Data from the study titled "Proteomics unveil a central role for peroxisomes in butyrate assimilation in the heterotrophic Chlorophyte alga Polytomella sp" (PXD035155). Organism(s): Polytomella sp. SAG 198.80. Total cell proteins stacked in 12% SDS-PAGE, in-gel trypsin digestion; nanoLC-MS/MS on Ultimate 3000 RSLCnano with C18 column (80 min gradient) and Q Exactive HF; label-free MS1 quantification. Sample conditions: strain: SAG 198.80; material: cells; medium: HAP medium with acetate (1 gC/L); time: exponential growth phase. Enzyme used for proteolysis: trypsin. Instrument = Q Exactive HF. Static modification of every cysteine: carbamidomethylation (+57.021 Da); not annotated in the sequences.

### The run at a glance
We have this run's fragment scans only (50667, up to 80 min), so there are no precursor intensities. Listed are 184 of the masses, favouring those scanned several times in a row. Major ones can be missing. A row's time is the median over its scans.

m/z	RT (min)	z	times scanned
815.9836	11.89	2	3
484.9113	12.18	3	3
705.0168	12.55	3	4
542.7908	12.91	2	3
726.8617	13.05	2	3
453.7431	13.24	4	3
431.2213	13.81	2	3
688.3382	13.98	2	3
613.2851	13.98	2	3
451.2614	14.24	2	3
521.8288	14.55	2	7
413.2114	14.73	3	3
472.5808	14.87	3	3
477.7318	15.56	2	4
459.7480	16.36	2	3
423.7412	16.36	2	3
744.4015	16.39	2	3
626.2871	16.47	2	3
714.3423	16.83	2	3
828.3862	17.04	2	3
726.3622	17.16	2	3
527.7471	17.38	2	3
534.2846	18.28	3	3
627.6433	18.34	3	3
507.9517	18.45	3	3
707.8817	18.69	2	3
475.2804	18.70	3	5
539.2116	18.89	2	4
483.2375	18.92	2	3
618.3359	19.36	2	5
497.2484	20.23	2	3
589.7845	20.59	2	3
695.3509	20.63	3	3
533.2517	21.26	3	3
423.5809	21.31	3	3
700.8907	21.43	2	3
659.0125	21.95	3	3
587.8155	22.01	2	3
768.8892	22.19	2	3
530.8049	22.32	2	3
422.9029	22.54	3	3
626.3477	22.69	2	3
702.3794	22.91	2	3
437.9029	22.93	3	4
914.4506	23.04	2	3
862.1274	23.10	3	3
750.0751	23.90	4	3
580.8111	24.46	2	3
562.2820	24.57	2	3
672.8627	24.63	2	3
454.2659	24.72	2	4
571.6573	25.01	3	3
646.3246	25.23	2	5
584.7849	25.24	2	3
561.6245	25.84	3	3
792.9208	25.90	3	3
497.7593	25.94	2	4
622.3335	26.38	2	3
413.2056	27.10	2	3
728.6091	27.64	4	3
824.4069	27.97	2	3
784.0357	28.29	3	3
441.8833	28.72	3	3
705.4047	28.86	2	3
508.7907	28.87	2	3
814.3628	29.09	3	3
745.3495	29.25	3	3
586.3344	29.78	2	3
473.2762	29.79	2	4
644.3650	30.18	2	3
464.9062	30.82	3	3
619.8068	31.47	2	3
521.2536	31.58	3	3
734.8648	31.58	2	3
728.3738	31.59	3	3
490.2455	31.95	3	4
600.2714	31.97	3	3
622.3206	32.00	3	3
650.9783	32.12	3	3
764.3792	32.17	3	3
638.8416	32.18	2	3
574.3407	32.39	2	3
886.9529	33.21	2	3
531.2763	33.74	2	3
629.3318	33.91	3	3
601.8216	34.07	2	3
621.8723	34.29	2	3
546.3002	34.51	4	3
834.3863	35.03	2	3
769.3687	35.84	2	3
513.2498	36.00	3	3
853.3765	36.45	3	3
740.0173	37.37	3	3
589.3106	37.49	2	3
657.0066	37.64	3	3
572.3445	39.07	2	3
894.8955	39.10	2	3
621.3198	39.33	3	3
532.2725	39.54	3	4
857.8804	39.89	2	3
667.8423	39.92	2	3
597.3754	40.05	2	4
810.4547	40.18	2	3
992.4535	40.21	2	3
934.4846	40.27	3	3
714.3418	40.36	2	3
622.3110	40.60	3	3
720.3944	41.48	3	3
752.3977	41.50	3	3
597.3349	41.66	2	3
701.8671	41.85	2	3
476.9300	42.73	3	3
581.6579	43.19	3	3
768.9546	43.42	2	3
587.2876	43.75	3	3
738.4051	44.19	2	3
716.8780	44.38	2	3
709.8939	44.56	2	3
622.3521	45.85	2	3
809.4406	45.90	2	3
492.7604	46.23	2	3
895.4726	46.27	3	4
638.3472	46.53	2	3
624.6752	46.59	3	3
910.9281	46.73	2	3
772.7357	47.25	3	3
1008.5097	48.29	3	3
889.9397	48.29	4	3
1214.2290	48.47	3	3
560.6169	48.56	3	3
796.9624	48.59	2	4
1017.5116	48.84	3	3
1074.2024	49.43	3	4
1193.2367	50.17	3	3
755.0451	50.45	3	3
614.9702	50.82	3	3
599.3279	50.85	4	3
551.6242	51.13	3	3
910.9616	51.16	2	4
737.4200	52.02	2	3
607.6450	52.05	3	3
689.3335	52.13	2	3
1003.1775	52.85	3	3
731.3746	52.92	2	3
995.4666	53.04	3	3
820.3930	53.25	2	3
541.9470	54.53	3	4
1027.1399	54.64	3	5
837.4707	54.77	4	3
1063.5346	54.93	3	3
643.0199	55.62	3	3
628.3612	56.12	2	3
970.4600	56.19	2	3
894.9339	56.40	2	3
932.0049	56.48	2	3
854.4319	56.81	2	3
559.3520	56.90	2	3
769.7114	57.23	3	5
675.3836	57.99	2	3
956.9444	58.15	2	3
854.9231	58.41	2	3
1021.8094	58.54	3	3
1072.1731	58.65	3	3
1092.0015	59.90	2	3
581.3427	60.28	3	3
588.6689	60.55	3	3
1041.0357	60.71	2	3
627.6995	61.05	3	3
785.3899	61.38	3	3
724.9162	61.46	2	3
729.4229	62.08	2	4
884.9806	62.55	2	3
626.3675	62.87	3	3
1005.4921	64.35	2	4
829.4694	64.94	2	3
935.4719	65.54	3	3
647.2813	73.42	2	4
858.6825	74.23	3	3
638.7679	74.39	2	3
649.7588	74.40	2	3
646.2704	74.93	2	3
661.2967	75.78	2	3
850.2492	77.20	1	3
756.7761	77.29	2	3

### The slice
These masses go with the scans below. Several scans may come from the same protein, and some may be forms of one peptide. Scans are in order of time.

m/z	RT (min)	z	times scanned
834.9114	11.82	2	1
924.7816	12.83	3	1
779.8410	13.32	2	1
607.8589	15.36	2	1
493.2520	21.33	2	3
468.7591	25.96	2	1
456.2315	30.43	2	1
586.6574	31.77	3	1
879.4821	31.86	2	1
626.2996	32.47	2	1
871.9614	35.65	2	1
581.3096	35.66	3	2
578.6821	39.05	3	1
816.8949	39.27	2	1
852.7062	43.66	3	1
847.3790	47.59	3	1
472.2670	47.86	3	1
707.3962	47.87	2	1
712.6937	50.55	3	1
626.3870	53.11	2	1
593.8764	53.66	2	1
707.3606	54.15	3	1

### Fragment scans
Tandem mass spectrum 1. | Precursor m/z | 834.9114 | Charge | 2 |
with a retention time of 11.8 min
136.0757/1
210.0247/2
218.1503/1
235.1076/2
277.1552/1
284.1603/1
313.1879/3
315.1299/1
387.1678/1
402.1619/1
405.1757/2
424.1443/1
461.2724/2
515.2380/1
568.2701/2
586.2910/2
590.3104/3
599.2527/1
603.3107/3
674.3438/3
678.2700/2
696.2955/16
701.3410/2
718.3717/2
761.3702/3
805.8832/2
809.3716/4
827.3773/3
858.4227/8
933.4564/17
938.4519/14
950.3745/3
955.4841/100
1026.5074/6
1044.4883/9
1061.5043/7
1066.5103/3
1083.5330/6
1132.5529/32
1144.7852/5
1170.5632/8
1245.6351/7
Leading candidate: ALQADSGAPPSANNDIK - 99%
Marked peaks: y5 603.31 | y6 674.34 | y7 761.37 | y8 858.42 | y9 955.48 | y10 1026.51 | y11 1083.53 | y12 1170.56 | b3 313.19 | b6 586.29 | b12 1066.51 | y9-NH3 938.45 | b6-H2O 568.27 | internal QAD 315.13 | internal QADS 402.16

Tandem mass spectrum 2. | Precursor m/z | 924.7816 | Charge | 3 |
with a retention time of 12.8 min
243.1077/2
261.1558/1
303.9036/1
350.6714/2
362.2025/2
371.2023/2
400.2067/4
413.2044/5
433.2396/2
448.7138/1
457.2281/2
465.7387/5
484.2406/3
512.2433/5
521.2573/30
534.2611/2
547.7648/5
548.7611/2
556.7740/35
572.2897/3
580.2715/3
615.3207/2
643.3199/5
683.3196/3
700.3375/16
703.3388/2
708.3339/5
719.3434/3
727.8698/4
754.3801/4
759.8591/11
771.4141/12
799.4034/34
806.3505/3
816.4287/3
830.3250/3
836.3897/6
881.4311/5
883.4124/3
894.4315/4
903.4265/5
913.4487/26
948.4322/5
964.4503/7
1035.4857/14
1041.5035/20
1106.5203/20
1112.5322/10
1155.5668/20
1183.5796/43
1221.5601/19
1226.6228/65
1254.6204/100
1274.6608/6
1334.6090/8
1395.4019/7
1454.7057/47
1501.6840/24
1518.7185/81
Leading candidate: RVDSNAGVNQAAAPSLDAAQQQM(+15.99)ATNK - 99%
Marked peaks: y2 261.16 | y3 362.20 | y4 433.24 | y5 580.27 | y6 708.33 | y7 836.39 | y8 964.45 | y9 1035.49 | y10 1106.52 | y11 1221.56 | y14 1518.72 | y14++ 759.86 | b3 371.20 | b6 643.32 | b7 700.34 | b7++ 350.67 | b8 799.40 | b8++ 400.21 | b9 913.45 | b9++ 457.23 | b10 1041.50 | b10++ 521.26 | b11 1112.53 | b11++ 556.77 | b12 1183.58 | b13 1254.62 | y14-NH3 1501.68 | b7-NH3 683.32 | b9-NH3++ 448.71 | b10-H2O++ 512.24 | b11-H2O++ 547.76 | a6 615.32 | a8 771.41 | a13 1226.62 | internal NQ 243.11 | internal PSLD 413.20 | internal PSLDA 484.24

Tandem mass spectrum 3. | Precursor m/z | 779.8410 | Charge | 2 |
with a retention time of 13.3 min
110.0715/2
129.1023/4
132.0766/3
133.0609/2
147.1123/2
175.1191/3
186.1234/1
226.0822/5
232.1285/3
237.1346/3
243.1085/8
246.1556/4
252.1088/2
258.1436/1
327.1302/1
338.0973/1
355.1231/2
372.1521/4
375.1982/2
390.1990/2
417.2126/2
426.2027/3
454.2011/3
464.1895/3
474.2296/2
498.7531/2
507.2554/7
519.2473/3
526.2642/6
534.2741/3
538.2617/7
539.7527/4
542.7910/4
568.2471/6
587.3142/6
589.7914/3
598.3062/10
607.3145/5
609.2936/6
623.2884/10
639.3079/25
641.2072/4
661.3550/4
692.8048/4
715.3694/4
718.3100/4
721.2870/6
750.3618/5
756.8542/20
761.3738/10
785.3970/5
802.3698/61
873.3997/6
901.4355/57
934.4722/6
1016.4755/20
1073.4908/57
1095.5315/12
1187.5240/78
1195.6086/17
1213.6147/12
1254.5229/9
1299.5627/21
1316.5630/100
Leading candidate: NQENGDVYTYEAR - 99%
Marked peaks: y1 175.12 | y2 246.16 | y3 375.20 | y4 538.26 | y5 639.31 | y6 802.37 | y7 901.44 | y8 1016.48 | y9 1073.49 | y10 1187.52 | y11 1316.56 | b2 243.11 | b3 372.15 | y11-NH3 1299.56 | b2-NH3 226.08 | b3-NH3 355.12 | b6-NH3 641.21

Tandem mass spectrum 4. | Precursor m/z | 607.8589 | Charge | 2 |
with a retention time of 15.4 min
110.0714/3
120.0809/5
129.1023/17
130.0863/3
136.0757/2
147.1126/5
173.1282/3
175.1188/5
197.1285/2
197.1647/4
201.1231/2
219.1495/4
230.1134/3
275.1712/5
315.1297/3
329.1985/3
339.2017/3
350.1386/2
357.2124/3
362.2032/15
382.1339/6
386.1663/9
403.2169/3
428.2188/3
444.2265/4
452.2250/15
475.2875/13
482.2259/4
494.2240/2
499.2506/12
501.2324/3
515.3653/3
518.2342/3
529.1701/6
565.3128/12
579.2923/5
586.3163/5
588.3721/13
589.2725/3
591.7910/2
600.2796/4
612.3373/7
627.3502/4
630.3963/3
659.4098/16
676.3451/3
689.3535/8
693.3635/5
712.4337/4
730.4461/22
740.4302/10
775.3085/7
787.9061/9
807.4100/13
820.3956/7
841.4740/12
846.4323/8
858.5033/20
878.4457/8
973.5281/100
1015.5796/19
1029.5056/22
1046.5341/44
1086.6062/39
Leading candidate: KIDQAALLSGAK - 99%
Marked peaks: y1 147.11 | y3 275.17 | y4 362.20 | y5 475.29 | y6 588.37 | y7 659.41 | y8 730.45 | y9 858.50 | y10 973.53 | y11 1086.61 | b3 357.21 | b6 627.35 | b7 740.43 | y1-H2O 129.10 | y1-NH3 130.09 | y2-NH3 201.12 | y8-H2O 712.43 | y9-NH3 841.47 | b3-H2O 339.20 | internal DQA 315.13 | internal DQAA 386.17

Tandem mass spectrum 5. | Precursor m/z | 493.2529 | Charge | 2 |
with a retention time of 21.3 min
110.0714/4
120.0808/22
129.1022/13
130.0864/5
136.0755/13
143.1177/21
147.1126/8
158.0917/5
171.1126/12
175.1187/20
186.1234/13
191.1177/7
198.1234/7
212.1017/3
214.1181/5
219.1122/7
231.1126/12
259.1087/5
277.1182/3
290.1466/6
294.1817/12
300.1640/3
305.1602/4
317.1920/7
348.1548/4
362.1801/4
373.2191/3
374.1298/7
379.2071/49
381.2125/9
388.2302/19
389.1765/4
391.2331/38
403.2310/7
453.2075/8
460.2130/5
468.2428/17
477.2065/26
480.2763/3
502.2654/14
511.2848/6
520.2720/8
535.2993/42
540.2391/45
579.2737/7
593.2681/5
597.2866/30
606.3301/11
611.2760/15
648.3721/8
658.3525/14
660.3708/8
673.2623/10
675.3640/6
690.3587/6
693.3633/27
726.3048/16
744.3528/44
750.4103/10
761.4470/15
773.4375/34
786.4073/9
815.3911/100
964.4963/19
Leading candidate: AVAFESSFK - 99%
Marked peaks: y1 147.11 | y2 294.18 | y3 381.21 | y4 468.24 | y5 597.29 | y6 744.35 | y7 815.39 | b2 171.11 | y1-H2O 129.10 | y1-NH3 130.09 | y5-H2O 579.27 | a2 143.12 | internal AFE 348.15 | immonium F 120.08

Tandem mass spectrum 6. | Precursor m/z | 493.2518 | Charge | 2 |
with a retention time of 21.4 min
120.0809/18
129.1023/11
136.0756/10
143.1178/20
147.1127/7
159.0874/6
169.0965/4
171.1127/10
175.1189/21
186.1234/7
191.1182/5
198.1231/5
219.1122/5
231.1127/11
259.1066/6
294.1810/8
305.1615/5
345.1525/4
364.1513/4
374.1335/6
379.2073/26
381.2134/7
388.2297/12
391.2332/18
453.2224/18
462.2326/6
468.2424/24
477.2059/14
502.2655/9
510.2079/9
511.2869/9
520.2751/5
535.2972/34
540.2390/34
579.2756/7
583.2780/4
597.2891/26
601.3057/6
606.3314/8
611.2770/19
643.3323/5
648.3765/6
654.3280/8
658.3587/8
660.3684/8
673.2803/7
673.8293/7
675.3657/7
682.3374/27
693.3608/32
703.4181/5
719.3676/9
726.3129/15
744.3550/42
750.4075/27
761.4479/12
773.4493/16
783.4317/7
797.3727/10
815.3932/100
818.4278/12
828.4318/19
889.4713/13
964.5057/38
The same precursor as scan 5 and at about the same time. Shared peaks include that scan's b2, y1, y2, y3, y4, y5, y6 and y7.
Leading candidate: AVAFESSFK - 99%
Marked peaks: y1 147.11 | y2 294.18 | y3 381.21 | y4 468.24 | y5 597.29 | y6 744.36 | y7 815.39 | b2 171.11 | y1-H2O 129.10 | y5-H2O 579.28 | a2 143.12 | internal FES 364.15 | immonium F 120.08

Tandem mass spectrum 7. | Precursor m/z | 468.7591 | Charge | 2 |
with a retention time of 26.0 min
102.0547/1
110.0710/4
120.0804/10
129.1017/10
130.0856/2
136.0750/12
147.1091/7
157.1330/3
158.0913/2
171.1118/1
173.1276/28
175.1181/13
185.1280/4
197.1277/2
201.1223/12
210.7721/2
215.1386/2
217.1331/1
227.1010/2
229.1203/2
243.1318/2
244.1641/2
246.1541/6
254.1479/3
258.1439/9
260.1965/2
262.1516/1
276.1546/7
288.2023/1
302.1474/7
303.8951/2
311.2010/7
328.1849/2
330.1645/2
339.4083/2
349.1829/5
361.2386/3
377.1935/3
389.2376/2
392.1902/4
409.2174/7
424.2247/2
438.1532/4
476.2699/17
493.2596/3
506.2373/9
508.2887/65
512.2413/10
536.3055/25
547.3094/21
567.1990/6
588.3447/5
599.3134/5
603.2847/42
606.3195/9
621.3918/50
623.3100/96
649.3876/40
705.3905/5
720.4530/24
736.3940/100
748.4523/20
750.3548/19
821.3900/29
Leading candidate: SLIDVYAR - 99%
Marked peaks: y1 175.12 | y2 246.15 | y3 409.22 | y4 508.29 | y5 623.31 | y6 736.39 | b2 201.12 | y1-NH3 158.09 | y3-NH3 392.19 | a2 173.13 | internal IDV 328.18 | immonium Y 136.08

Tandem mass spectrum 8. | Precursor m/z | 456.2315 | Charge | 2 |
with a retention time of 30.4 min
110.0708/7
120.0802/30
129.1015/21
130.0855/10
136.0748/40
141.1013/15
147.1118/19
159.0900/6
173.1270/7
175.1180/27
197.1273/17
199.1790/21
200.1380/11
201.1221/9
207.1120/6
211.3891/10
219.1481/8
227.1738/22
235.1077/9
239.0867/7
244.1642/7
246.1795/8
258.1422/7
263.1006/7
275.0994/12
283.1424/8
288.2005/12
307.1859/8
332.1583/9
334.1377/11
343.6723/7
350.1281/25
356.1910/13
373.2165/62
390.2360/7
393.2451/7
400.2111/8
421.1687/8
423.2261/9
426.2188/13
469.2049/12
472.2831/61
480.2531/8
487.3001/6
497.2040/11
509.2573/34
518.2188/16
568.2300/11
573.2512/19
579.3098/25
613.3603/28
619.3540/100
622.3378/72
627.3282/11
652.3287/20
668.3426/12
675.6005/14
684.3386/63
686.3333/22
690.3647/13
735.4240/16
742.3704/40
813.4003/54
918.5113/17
Leading candidate: (+42.01)-SYFVPTR - 70%; or anything else - 30%
Marked peaks: y1 175.12 | y3 373.22 | y4 472.28 | y5 619.35 | y3-NH3 356.19 | b2-H2O 275.10 | immonium F 120.08 | immonium Y 136.07

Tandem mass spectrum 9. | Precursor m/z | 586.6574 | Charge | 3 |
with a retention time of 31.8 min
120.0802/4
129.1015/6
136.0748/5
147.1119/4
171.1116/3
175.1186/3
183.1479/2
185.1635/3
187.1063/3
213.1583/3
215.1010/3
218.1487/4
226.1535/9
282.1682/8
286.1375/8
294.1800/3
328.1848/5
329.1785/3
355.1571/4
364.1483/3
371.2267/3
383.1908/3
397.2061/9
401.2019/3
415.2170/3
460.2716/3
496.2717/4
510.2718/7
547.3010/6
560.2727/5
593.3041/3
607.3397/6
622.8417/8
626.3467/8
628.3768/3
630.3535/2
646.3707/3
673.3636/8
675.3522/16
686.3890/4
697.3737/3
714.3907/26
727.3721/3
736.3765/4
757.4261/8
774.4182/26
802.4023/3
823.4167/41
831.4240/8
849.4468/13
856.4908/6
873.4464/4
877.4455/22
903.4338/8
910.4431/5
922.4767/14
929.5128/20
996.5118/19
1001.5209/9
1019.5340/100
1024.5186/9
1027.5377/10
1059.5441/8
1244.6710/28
Leading candidate: LPTTTPKPVSEFLEAK - 99%
Marked peaks: y1 147.11 | y2 218.15 | y4 460.27 | y5 607.34 | y6 736.38 | y7 823.42 | y8 922.48 | y9 1019.53 | y9++ 510.27 | y11 1244.67 | y11++ 622.84 | y12++ 673.36 | y14++ 774.42 | y1-H2O 129.10 | y3-H2O 329.18 | y9-H2O 1001.52 | b3-H2O 294.18 | b5-H2O 496.27 | b13-H2O++ 697.37 | a2 183.15 | internal VS 187.11 | internal PK 226.15 | internal SEF 364.15 | internal PTTT 401.20 | internal PTTTPK 626.35 | immonium F 120.08

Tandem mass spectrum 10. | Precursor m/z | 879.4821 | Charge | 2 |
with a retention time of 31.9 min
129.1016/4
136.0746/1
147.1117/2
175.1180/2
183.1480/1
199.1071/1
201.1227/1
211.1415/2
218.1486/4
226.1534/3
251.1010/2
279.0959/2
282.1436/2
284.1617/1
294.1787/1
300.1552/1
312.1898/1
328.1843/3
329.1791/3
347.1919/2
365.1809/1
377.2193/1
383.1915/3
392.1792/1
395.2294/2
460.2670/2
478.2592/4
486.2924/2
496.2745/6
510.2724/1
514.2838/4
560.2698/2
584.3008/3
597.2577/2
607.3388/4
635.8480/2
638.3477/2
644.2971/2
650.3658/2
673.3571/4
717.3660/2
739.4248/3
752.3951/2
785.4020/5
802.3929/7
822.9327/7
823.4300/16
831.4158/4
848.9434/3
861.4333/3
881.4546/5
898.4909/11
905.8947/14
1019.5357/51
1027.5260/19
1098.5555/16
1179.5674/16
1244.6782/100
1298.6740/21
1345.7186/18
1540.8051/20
The same neutral mass as scan 9, at another charge and at about the same time. Shared peaks include that scan's y2, y4, y5, y7, y9, y9++, y11 and y12++.
Leading candidate: LPTTTPKPVSEFLEAK - 99%
Marked peaks: y1 147.11 | y2 218.15 | y3 347.19 | y4 460.27 | y5 607.34 | y7 823.43 | y9 1019.54 | y9++ 510.27 | y11 1244.68 | y12 1345.72 | y12++ 673.36 | y15++ 822.93 | b2 211.14 | b3 312.19 | b5 514.28 | b7 739.42 | b12 1298.67 | b14 1540.81 | y1-H2O 129.10 | y2-NH3 201.12 | y3-H2O 329.18 | b3-H2O 294.18 | b4-H2O 395.23 | b5-H2O 496.27 | a2 183.15 | internal PT 199.11 | internal PK 226.15 | internal PTT-H2O 282.14 | internal PTT 300.16 | internal PVSEF 560.27 | internal PKPVSE 638.35

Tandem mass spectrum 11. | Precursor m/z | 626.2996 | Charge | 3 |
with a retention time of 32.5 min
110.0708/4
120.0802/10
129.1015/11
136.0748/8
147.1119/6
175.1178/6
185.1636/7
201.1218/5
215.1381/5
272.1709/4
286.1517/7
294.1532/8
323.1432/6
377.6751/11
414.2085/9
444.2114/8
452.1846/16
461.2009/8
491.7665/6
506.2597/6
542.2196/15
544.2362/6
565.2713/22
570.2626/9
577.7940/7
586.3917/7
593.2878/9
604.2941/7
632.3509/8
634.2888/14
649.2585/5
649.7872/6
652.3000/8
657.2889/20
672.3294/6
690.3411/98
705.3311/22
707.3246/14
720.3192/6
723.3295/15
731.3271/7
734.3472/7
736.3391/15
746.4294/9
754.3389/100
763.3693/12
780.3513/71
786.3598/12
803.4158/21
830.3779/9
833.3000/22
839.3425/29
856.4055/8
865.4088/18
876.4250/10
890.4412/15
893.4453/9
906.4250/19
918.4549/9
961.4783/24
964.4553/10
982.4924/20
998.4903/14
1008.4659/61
Leading candidate: GHQELSAGIDLPSFEM(+15.99)K selected as M+2 - 99%
Marked peaks: y1 147.11 | y2 294.15 | y4 570.26 | y5 657.29 | y6 754.34 | y6++ 377.68 | b3 323.14 | b4 452.18 | b5 565.27 | b6 652.30 | b7 723.33 | b8 780.35 | b9 893.45 | b10 1008.47 | y1-H2O 129.10 | y4-CH4SO 506.26 | y5-CH4SO 593.29 | y6-CH4SO 690.34 | y6-H2O 736.34 | y8-CH4SO 918.45 | y8-H2O 964.46 | b6-H2O 634.29 | b7-H2O 705.33 | b9-NH3 876.43 | internal LS 201.12 | internal PSFE 461.20 | immonium H 110.07 | immonium F 120.08

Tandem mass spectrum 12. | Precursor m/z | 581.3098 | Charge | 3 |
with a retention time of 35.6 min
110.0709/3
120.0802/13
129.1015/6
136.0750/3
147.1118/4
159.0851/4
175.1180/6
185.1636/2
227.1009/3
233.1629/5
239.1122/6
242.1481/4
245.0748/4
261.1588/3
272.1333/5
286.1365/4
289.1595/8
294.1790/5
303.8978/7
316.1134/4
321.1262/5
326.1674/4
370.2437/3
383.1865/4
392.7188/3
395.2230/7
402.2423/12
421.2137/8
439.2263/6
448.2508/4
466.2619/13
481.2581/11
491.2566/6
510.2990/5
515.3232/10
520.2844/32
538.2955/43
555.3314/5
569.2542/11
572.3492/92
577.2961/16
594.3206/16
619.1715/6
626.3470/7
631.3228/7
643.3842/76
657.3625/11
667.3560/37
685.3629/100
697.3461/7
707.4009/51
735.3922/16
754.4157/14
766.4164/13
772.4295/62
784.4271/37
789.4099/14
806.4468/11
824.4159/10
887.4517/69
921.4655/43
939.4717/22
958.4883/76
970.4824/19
Leading candidate: HTISVFVADEAGLLNR - 99%
Marked peaks: y1 175.12 | y2 289.16 | y3 402.24 | y4 515.32 | y5 572.35 | y6 643.38 | y7 772.43 | y8 887.45 | y9 958.49 | b2 239.11 | b4 439.23 | b5 538.30 | b6 685.36 | b7 784.43 | b7++ 392.72 | y2-NH3 272.13 | y7-H2O 754.42 | b4-H2O 421.21 | b5-H2O 520.28 | b6-H2O 667.36 | b7-H2O 766.42 | a5 510.30 | a6 657.36 | internal AGL 242.15 | internal DE 245.07 | internal VAD 286.14 | internal ADE 316.11 | immonium H 110.07 | immonium F 120.08

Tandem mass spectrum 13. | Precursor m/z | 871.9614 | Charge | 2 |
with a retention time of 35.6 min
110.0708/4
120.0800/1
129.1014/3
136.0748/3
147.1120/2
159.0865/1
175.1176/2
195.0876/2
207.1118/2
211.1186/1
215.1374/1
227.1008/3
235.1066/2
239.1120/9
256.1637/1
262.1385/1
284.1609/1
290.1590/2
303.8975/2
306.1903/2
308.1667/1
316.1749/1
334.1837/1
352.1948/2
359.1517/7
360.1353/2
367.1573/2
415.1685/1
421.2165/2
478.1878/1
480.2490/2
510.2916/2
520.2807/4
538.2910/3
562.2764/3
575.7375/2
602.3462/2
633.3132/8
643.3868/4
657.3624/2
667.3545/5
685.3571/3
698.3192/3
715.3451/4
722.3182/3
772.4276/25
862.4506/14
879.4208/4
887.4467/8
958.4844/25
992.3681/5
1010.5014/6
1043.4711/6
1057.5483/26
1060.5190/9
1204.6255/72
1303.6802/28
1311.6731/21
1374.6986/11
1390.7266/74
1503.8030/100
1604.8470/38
Leading candidate: HTISVFVADEAGLLNR selected as M+1 - 99%
Marked peaks: y1 175.12 | y6 643.39 | y7 772.43 | y8 887.45 | y9 958.48 | y10 1057.55 | y11 1204.63 | y12 1303.68 | y13 1390.73 | y14 1503.80 | y15 1604.85 | b2 239.11 | b3 352.19 | b5 538.29 | b6 685.36 | b3-H2O 334.18 | b4-H2O 421.22 | b5-H2O 520.28 | b6-H2O 667.35 | a2 211.12 | a6 657.36 | precursor-H2O++ 862.45 | internal TI 215.14 | immonium H 110.07 | immonium F 120.08

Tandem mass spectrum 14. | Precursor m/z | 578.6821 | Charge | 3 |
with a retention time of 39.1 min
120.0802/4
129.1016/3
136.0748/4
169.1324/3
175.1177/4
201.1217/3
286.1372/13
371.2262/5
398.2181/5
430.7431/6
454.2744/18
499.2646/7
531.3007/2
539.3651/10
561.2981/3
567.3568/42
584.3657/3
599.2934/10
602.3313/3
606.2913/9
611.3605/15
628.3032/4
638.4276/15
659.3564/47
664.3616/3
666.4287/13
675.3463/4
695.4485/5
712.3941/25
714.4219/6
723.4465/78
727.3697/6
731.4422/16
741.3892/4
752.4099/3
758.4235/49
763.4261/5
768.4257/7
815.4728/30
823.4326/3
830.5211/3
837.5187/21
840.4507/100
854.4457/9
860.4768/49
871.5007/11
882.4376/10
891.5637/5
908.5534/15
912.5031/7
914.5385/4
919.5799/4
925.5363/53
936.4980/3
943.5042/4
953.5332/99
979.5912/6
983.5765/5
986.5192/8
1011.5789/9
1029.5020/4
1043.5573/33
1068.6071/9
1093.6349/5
Leading candidate: TRPVLVGPVTFLHIGK - 90%
Marked peaks: y6 714.42 | y7 815.47 | y8 914.54 | y9 1011.58 | y10 1068.61 | b4 454.27 | b5 567.36 | b6 666.43 | b7 723.45 | b9 919.58 | y1-H2O 129.10 | a5 539.37 | a6 638.43 | a7 695.45 | internal FLH 398.22 | internal TFLH 499.26 | immonium F 120.08
Looks chimeric with: IGDIVGAGWIR [z=2] - y1 175.12 | b3 286.14 | y4 531.30 | y6 659.36 | y7 758.42 | y10 1043.56

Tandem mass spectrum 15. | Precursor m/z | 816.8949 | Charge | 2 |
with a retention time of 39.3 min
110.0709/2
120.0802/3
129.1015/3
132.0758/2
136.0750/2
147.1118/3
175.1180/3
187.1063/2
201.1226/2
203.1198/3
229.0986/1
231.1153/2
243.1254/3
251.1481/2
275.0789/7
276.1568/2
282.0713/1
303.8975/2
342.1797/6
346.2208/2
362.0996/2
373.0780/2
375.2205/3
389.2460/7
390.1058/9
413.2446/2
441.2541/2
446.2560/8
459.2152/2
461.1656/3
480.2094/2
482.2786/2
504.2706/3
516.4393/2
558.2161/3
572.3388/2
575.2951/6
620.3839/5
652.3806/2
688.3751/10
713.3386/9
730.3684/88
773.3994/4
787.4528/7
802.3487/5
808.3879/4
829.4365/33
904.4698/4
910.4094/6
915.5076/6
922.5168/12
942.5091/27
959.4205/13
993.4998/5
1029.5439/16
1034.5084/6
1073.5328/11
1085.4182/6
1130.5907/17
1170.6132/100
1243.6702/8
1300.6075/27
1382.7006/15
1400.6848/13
Leading candidate: NCDLTNQVLEAVEK - 99%
Marked peaks: y1 147.11 | y2 276.16 | y3 375.22 | y4 446.26 | y5 575.30 | y6 688.38 | y7 787.45 | y8 915.51 | y9 1029.54 | y10 1130.59 | y11 1243.67 | b2 275.08 | b3 390.11 | y1-H2O 129.10 | b3-NH3 373.08 | precursor-NH3++ 808.39

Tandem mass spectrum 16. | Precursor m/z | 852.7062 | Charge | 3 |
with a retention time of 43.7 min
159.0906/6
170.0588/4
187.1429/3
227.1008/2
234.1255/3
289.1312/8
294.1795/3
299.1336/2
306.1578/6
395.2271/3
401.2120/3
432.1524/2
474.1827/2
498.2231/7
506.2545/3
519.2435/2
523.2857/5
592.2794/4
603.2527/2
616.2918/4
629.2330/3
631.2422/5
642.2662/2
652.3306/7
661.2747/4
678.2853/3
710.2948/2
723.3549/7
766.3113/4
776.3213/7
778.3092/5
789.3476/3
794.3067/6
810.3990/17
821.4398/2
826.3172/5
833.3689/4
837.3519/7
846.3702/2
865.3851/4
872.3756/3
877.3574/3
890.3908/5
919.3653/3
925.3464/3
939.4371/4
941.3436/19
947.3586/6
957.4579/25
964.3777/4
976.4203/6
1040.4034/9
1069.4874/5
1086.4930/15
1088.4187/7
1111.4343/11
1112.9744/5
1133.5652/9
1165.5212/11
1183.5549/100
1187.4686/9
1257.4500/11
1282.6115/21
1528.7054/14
Leading candidate: WFDTNYHYM(+15.99)VPEFSAEQTFK - 99%
Marked peaks: y2 294.18 | y3 395.23 | y4 523.29 | y5 652.33 | y6 723.35 | y7 810.40 | y8 957.46 | y9 1086.49 | y10 1183.55 | y10++ 592.28 | y11 1282.61 | y14++ 865.39 | b7 964.38 | y4-NH3 506.25 | y8-H2O 939.44 | y9-NH3 1069.49 | y10-H2O 1165.52 | b7-NH3 947.36 | b7-NH3++ 474.18 | b9-NH3 1257.45 | b9-NH3++ 629.23 | b10-H2O++ 678.29 | a2 306.16 | internal PE 227.10 | internal PEFSAE 661.27 | immonium W 159.09

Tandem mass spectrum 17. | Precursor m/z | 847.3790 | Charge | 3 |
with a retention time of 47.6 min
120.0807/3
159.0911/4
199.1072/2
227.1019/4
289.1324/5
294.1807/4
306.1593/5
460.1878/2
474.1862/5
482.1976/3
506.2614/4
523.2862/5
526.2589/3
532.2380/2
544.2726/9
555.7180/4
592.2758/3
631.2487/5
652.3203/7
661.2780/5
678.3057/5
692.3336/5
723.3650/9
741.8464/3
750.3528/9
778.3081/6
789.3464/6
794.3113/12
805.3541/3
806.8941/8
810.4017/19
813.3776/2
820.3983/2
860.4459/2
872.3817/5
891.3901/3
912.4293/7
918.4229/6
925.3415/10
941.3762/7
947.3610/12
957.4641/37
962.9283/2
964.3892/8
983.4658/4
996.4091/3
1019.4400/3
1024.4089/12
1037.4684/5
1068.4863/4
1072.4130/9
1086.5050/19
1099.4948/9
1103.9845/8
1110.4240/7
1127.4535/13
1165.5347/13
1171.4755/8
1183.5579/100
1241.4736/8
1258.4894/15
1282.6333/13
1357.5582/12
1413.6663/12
Compared with scan 16, this peptide measures about 15.98 Da lighter. Shared peaks include that scan's y5, y6, y7, y8, y9, y10, y10++ and y11.
Leading candidate: WFDTNYHYMVPEFSAEQTFK - 99%
Marked peaks: y2 294.18 | y4 523.29 | y5 652.32 | y6 723.37 | y7 810.40 | y8 957.46 | y9 1086.51 | y10 1183.56 | y10++ 592.28 | y11 1282.63 | y12 1413.67 | y18++ 1103.98 | b7 964.39 | b8 1127.45 | b9 1258.49 | b10 1357.56 | y4-NH3 506.26 | y9-H2O 1068.49 | y10-H2O 1165.53 | y17-H2O++ 1037.47 | b7-NH3 947.36 | b7-NH3++ 474.19 | b8-NH3 1110.42 | b8-NH3++ 555.72 | b9-NH3 1241.47 | a2 306.16 | internal PE-CO 199.11 | internal PE 227.10 | internal PEFSA 532.24 | internal PEFSAE 661.28 | immonium F 120.08 | immonium W 159.09

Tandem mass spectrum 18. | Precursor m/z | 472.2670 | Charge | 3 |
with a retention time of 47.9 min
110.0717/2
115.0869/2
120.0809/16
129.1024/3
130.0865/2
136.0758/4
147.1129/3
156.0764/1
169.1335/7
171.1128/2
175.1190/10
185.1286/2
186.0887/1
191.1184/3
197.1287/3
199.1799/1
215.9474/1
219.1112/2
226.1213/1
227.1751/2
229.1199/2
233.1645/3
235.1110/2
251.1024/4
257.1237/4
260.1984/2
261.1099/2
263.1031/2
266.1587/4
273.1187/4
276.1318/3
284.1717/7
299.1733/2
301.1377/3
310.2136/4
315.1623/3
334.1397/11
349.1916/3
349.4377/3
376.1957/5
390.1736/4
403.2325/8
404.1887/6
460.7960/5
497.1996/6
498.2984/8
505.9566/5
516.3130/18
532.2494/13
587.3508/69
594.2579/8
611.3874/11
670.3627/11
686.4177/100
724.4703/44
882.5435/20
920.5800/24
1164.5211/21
Leading candidate: AANFQPVVALLDR selected as M+1 - 99%
Marked peaks: y1 175.12 | y3 403.23 | y4 516.31 | y5 587.35 | y6 686.42 | y8 882.54 | b3 257.12 | b4 404.19 | b5 532.25 | y2-NH3 273.12 | y4-H2O 498.30 | a2 115.09 | a4 376.20 | internal PV-CO 169.13 | internal VA 171.11 | internal AL 185.13 | internal AN 186.09 | internal PV 197.13 | internal LL-CO 199.18 | internal LL 227.18 | internal LD 229.12 | internal FQ 276.13 | internal NFQ 390.17 | immonium F 120.08

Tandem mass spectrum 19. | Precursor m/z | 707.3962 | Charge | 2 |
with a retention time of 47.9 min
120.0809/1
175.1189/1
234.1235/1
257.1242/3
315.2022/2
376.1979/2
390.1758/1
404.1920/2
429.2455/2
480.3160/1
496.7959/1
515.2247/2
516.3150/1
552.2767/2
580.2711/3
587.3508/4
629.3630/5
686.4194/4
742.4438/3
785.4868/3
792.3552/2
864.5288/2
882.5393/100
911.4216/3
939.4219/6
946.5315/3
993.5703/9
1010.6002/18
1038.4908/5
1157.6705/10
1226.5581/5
Leading candidate: AANFQPVVALLDR - 99%
Marked peaks: y1 175.12 | y4 516.32 | y5 587.35 | y6 686.42 | y7 785.49 | y8 882.54 | y9 1010.60 | y10 1157.67 | b3 257.12 | b4 404.19 | y8-H2O 864.53 | y9-H2O++ 496.80 | b5-NH3 515.22 | a4 376.20 | internal NFQ 390.18 | internal PVVAL 480.32 | immonium F 120.08

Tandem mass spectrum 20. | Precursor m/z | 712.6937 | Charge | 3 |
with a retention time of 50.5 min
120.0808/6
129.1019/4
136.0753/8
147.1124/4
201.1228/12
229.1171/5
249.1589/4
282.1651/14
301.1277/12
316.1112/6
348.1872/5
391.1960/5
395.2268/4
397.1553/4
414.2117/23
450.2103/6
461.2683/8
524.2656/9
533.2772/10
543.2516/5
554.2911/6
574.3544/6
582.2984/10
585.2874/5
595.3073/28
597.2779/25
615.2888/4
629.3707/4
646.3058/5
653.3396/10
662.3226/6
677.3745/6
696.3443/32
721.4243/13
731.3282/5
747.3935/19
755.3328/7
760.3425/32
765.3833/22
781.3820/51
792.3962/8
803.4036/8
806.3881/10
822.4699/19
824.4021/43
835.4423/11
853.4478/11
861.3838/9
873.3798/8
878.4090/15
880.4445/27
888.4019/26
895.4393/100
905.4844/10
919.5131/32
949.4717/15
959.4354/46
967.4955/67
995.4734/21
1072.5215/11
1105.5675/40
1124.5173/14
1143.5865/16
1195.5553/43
Leading candidate: YHLPALASNPLAQYFAM(+15.99)GR - 99%
Marked peaks: y4 450.21 | y5 597.28 | y6 760.34 | y7 888.40 | y8 959.44 | y9 1072.52 | y10++ 585.29 | b2 301.13 | b3 414.21 | b5 582.30 | b8 853.45 | b9 967.50 | y5-CH4SO 533.28 | y6-CH4SO 696.34 | y7-CH4SO 824.40 | y8-CH4SO 895.44 | y10-CH4SO 1105.57 | b6-H2O 677.37 | b8-H2O 835.44 | b9-H2O 949.47 | b10-NH3++ 524.27 | internal PALASN 554.29 | immonium F 120.08 | immonium Y 136.08

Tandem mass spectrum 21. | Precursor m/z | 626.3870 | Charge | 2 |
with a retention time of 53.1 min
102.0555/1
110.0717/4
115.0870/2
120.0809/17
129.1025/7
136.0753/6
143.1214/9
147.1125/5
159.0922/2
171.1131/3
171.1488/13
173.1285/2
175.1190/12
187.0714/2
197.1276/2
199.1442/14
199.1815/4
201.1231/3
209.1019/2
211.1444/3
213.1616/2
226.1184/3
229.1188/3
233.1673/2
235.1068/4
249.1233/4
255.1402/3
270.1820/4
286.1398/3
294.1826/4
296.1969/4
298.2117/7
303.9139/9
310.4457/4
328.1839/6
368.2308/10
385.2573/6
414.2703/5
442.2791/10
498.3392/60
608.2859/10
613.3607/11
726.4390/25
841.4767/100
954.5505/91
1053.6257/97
Leading candidate: VVVLDIDLPIR - 99%
Marked peaks: y1 175.12 | y3 385.26 | y4 498.34 | y5 613.36 | y6 726.44 | y7 841.48 | y8 954.55 | y9 1053.63 | b2 199.14 | b3 298.21 | y3-NH3 368.23 | a2 171.15 | internal LD-CO 201.12 | internal LP 211.14 | internal LD 229.12 | internal VLD 328.18

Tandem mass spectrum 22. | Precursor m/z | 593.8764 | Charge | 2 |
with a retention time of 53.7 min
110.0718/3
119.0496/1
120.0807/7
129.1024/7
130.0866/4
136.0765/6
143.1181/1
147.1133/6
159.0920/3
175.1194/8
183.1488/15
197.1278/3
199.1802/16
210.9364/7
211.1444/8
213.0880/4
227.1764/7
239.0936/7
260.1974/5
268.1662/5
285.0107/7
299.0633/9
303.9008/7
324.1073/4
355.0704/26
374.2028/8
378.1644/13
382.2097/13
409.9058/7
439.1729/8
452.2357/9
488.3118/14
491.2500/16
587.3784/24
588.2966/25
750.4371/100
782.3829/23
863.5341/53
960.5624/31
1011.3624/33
Leading candidate: LLPLYVDLIK - 99%
Marked peaks: y1 147.11 | y2 260.20 | y4 488.31 | y5 587.38 | y6 750.44 | y7 863.53 | y8 960.56 | b2 227.18 | y1-H2O 129.10 | y1-NH3 130.09 | a2 199.18 | internal LP-CO 183.15 | internal LP 211.14 | internal YVD 378.16 | internal LYVD 491.25 | immonium Y 136.08

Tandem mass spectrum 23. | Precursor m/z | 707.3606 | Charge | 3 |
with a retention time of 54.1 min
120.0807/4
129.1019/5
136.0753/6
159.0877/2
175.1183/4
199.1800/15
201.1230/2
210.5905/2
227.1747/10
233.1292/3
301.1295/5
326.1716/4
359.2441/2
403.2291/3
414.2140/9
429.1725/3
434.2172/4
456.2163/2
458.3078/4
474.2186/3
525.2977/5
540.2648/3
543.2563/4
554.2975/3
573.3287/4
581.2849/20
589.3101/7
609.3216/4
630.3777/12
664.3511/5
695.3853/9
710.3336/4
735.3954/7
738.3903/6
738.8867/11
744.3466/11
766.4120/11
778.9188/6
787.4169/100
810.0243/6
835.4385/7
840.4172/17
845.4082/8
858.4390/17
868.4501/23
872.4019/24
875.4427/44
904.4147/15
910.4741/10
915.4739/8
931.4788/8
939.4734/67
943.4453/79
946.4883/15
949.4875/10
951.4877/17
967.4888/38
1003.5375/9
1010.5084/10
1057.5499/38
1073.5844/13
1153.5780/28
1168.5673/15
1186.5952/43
Against scan 20, this peptide measures about 16.00 Da lighter. The peaks in common include that scan's b2, b3 and b9. Shifted by that mass: scan 20's y4 to 434.22, y5 to 581.28, y6 to 744.35, y7 to 872.40, y8 to 943.45.
Leading candidate: YHLPALASNPLAQYFAMGR - 99%
Marked peaks: y1 175.12 | y4 434.22 | y5 581.28 | y6 744.35 | y7 872.40 | y8 943.45 | y10 1153.58 | y17++ 910.47 | b2 301.13 | b3 414.21 | b6 695.39 | b7 766.41 | b9 967.49 | y16-NH3++ 845.41 | b8-H2O 835.44 | b9-H2O 949.49 | immonium F 120.08 | immonium Y 136.08

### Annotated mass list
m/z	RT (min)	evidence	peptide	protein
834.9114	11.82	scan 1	ALQADSGAPPSANNDIK	Cilia- and flagella-associated protein 36 (A0A7S0YAG3)
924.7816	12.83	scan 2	RVDSNAGVNQAAAPSLDAAQQQM(+15.99)ATNK	CBS domain-containing protein (A0A7S0YE05)
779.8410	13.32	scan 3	NQENGDVYTYEAR	Uncharacterized protein (A0A7S0V8A8)
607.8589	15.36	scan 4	KIDQAALLSGAK	5-methyltetrahydropteroyltriglutamate--homocysteine S-methyltransferase (A0A7S0UVU7)
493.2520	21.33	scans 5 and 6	AVAFESSFK	Uncharacterized protein (A0A7S0V8A8)
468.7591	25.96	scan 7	SLIDVYAR	CBS domain-containing protein (A0A7S0YE05)
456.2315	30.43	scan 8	(+42.01)-SYFVPTR (uncertain)	CBS domain-containing protein (A0A7S0YE05), if the peptide is right
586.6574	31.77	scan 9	LPTTTPKPVSEFLEAK	5-methyltetrahydropteroyltriglutamate--homocysteine S-methyltransferase (A0A7S0UVU7)
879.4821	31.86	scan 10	LPTTTPKPVSEFLEAK	5-methyltetrahydropteroyltriglutamate--homocysteine S-methyltransferase (A0A7S0UVU7)
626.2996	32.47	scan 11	GHQELSAGIDLPSFEM(+15.99)K selected as M+2	5-methyltetrahydropteroyltriglutamate--homocysteine S-methyltransferase (A0A7S0UVU7)
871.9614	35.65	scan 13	HTISVFVADEAGLLNR selected as M+1	Uncharacterized protein (A0A7S0V8A8)
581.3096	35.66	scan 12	HTISVFVADEAGLLNR	Uncharacterized protein (A0A7S0V8A8)
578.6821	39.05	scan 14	TRPVLVGPVTFLHIGK	5-methyltetrahydropteroyltriglutamate--homocysteine S-methyltransferase (A0A7S0UVU7)
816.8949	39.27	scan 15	NCDLTNQVLEAVEK	Cilia- and flagella-associated protein 36 (A0A7S0YAG3)
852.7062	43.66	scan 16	WFDTNYHYM(+15.99)VPEFSAEQTFK	5-methyltetrahydropteroyltriglutamate--homocysteine S-methyltransferase (A0A7S0UVU7)
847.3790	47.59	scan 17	WFDTNYHYMVPEFSAEQTFK	5-methyltetrahydropteroyltriglutamate--homocysteine S-methyltransferase (A0A7S0UVU7)
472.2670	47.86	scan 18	AANFQPVVALLDR selected as M+1	5-methyltetrahydropteroyltriglutamate--homocysteine S-methyltransferase (A0A7S0UVU7)
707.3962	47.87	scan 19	AANFQPVVALLDR	5-methyltetrahydropteroyltriglutamate--homocysteine S-methyltransferase (A0A7S0UVU7)
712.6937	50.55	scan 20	YHLPALASNPLAQYFAM(+15.99)GR	5-methyltetrahydropteroyltriglutamate--homocysteine S-methyltransferase (A0A7S0UVU7)
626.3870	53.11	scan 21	VVVLDIDLPIR	CBS domain-containing protein (A0A7S0YE05)
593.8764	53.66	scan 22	LLPLYVDLIK	5-methyltetrahydropteroyltriglutamate--homocysteine S-methyltransferase (A0A7S0UVU7)
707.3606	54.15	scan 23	YHLPALASNPLAQYFAMGR	5-methyltetrahydropteroyltriglutamate--homocysteine S-methyltransferase (A0A7S0UVU7)

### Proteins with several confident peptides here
- Scans 1 and 15: 2 peptides of Cilia- and flagella-associated protein 36 (PPAR00522_LOCUS5655, A0A7S0YAG3, Polytomella parva). These scans cover residues 111-124 and 254-270 of its 295 residues.
- Scans 2, 7 and 21: 3 peptides of CBS domain-containing protein (PPAR00522_LOCUS7552, A0A7S0YE05, Polytomella parva). These scans cover residues 88-114, 256-266 and 490-497 of its 646 residues. Scan 8 may belong here too.
- Scans 3, 5, 6, 12 and 13: 3 peptides of Uncharacterized protein (PPAR00522_LOCUS12960, A0A7S0V8A8, Polytomella parva). These scans cover residues 54-75 and 84-99 of its 101 residues.
- Scans 4, 9, 10, 11, 14, 16, 17, 18, 19, 20, 22 and 23: 8 peptides of 5-methyltetrahydropteroyltriglutamate--homocysteine S-methyltransferase (PPAR00522_LOCUS6265, A0A7S0UVU7, Polytomella parva). These scans cover residues 31-42, 87-122, 124-159, 165-180 and 183-205 of its 828 residues.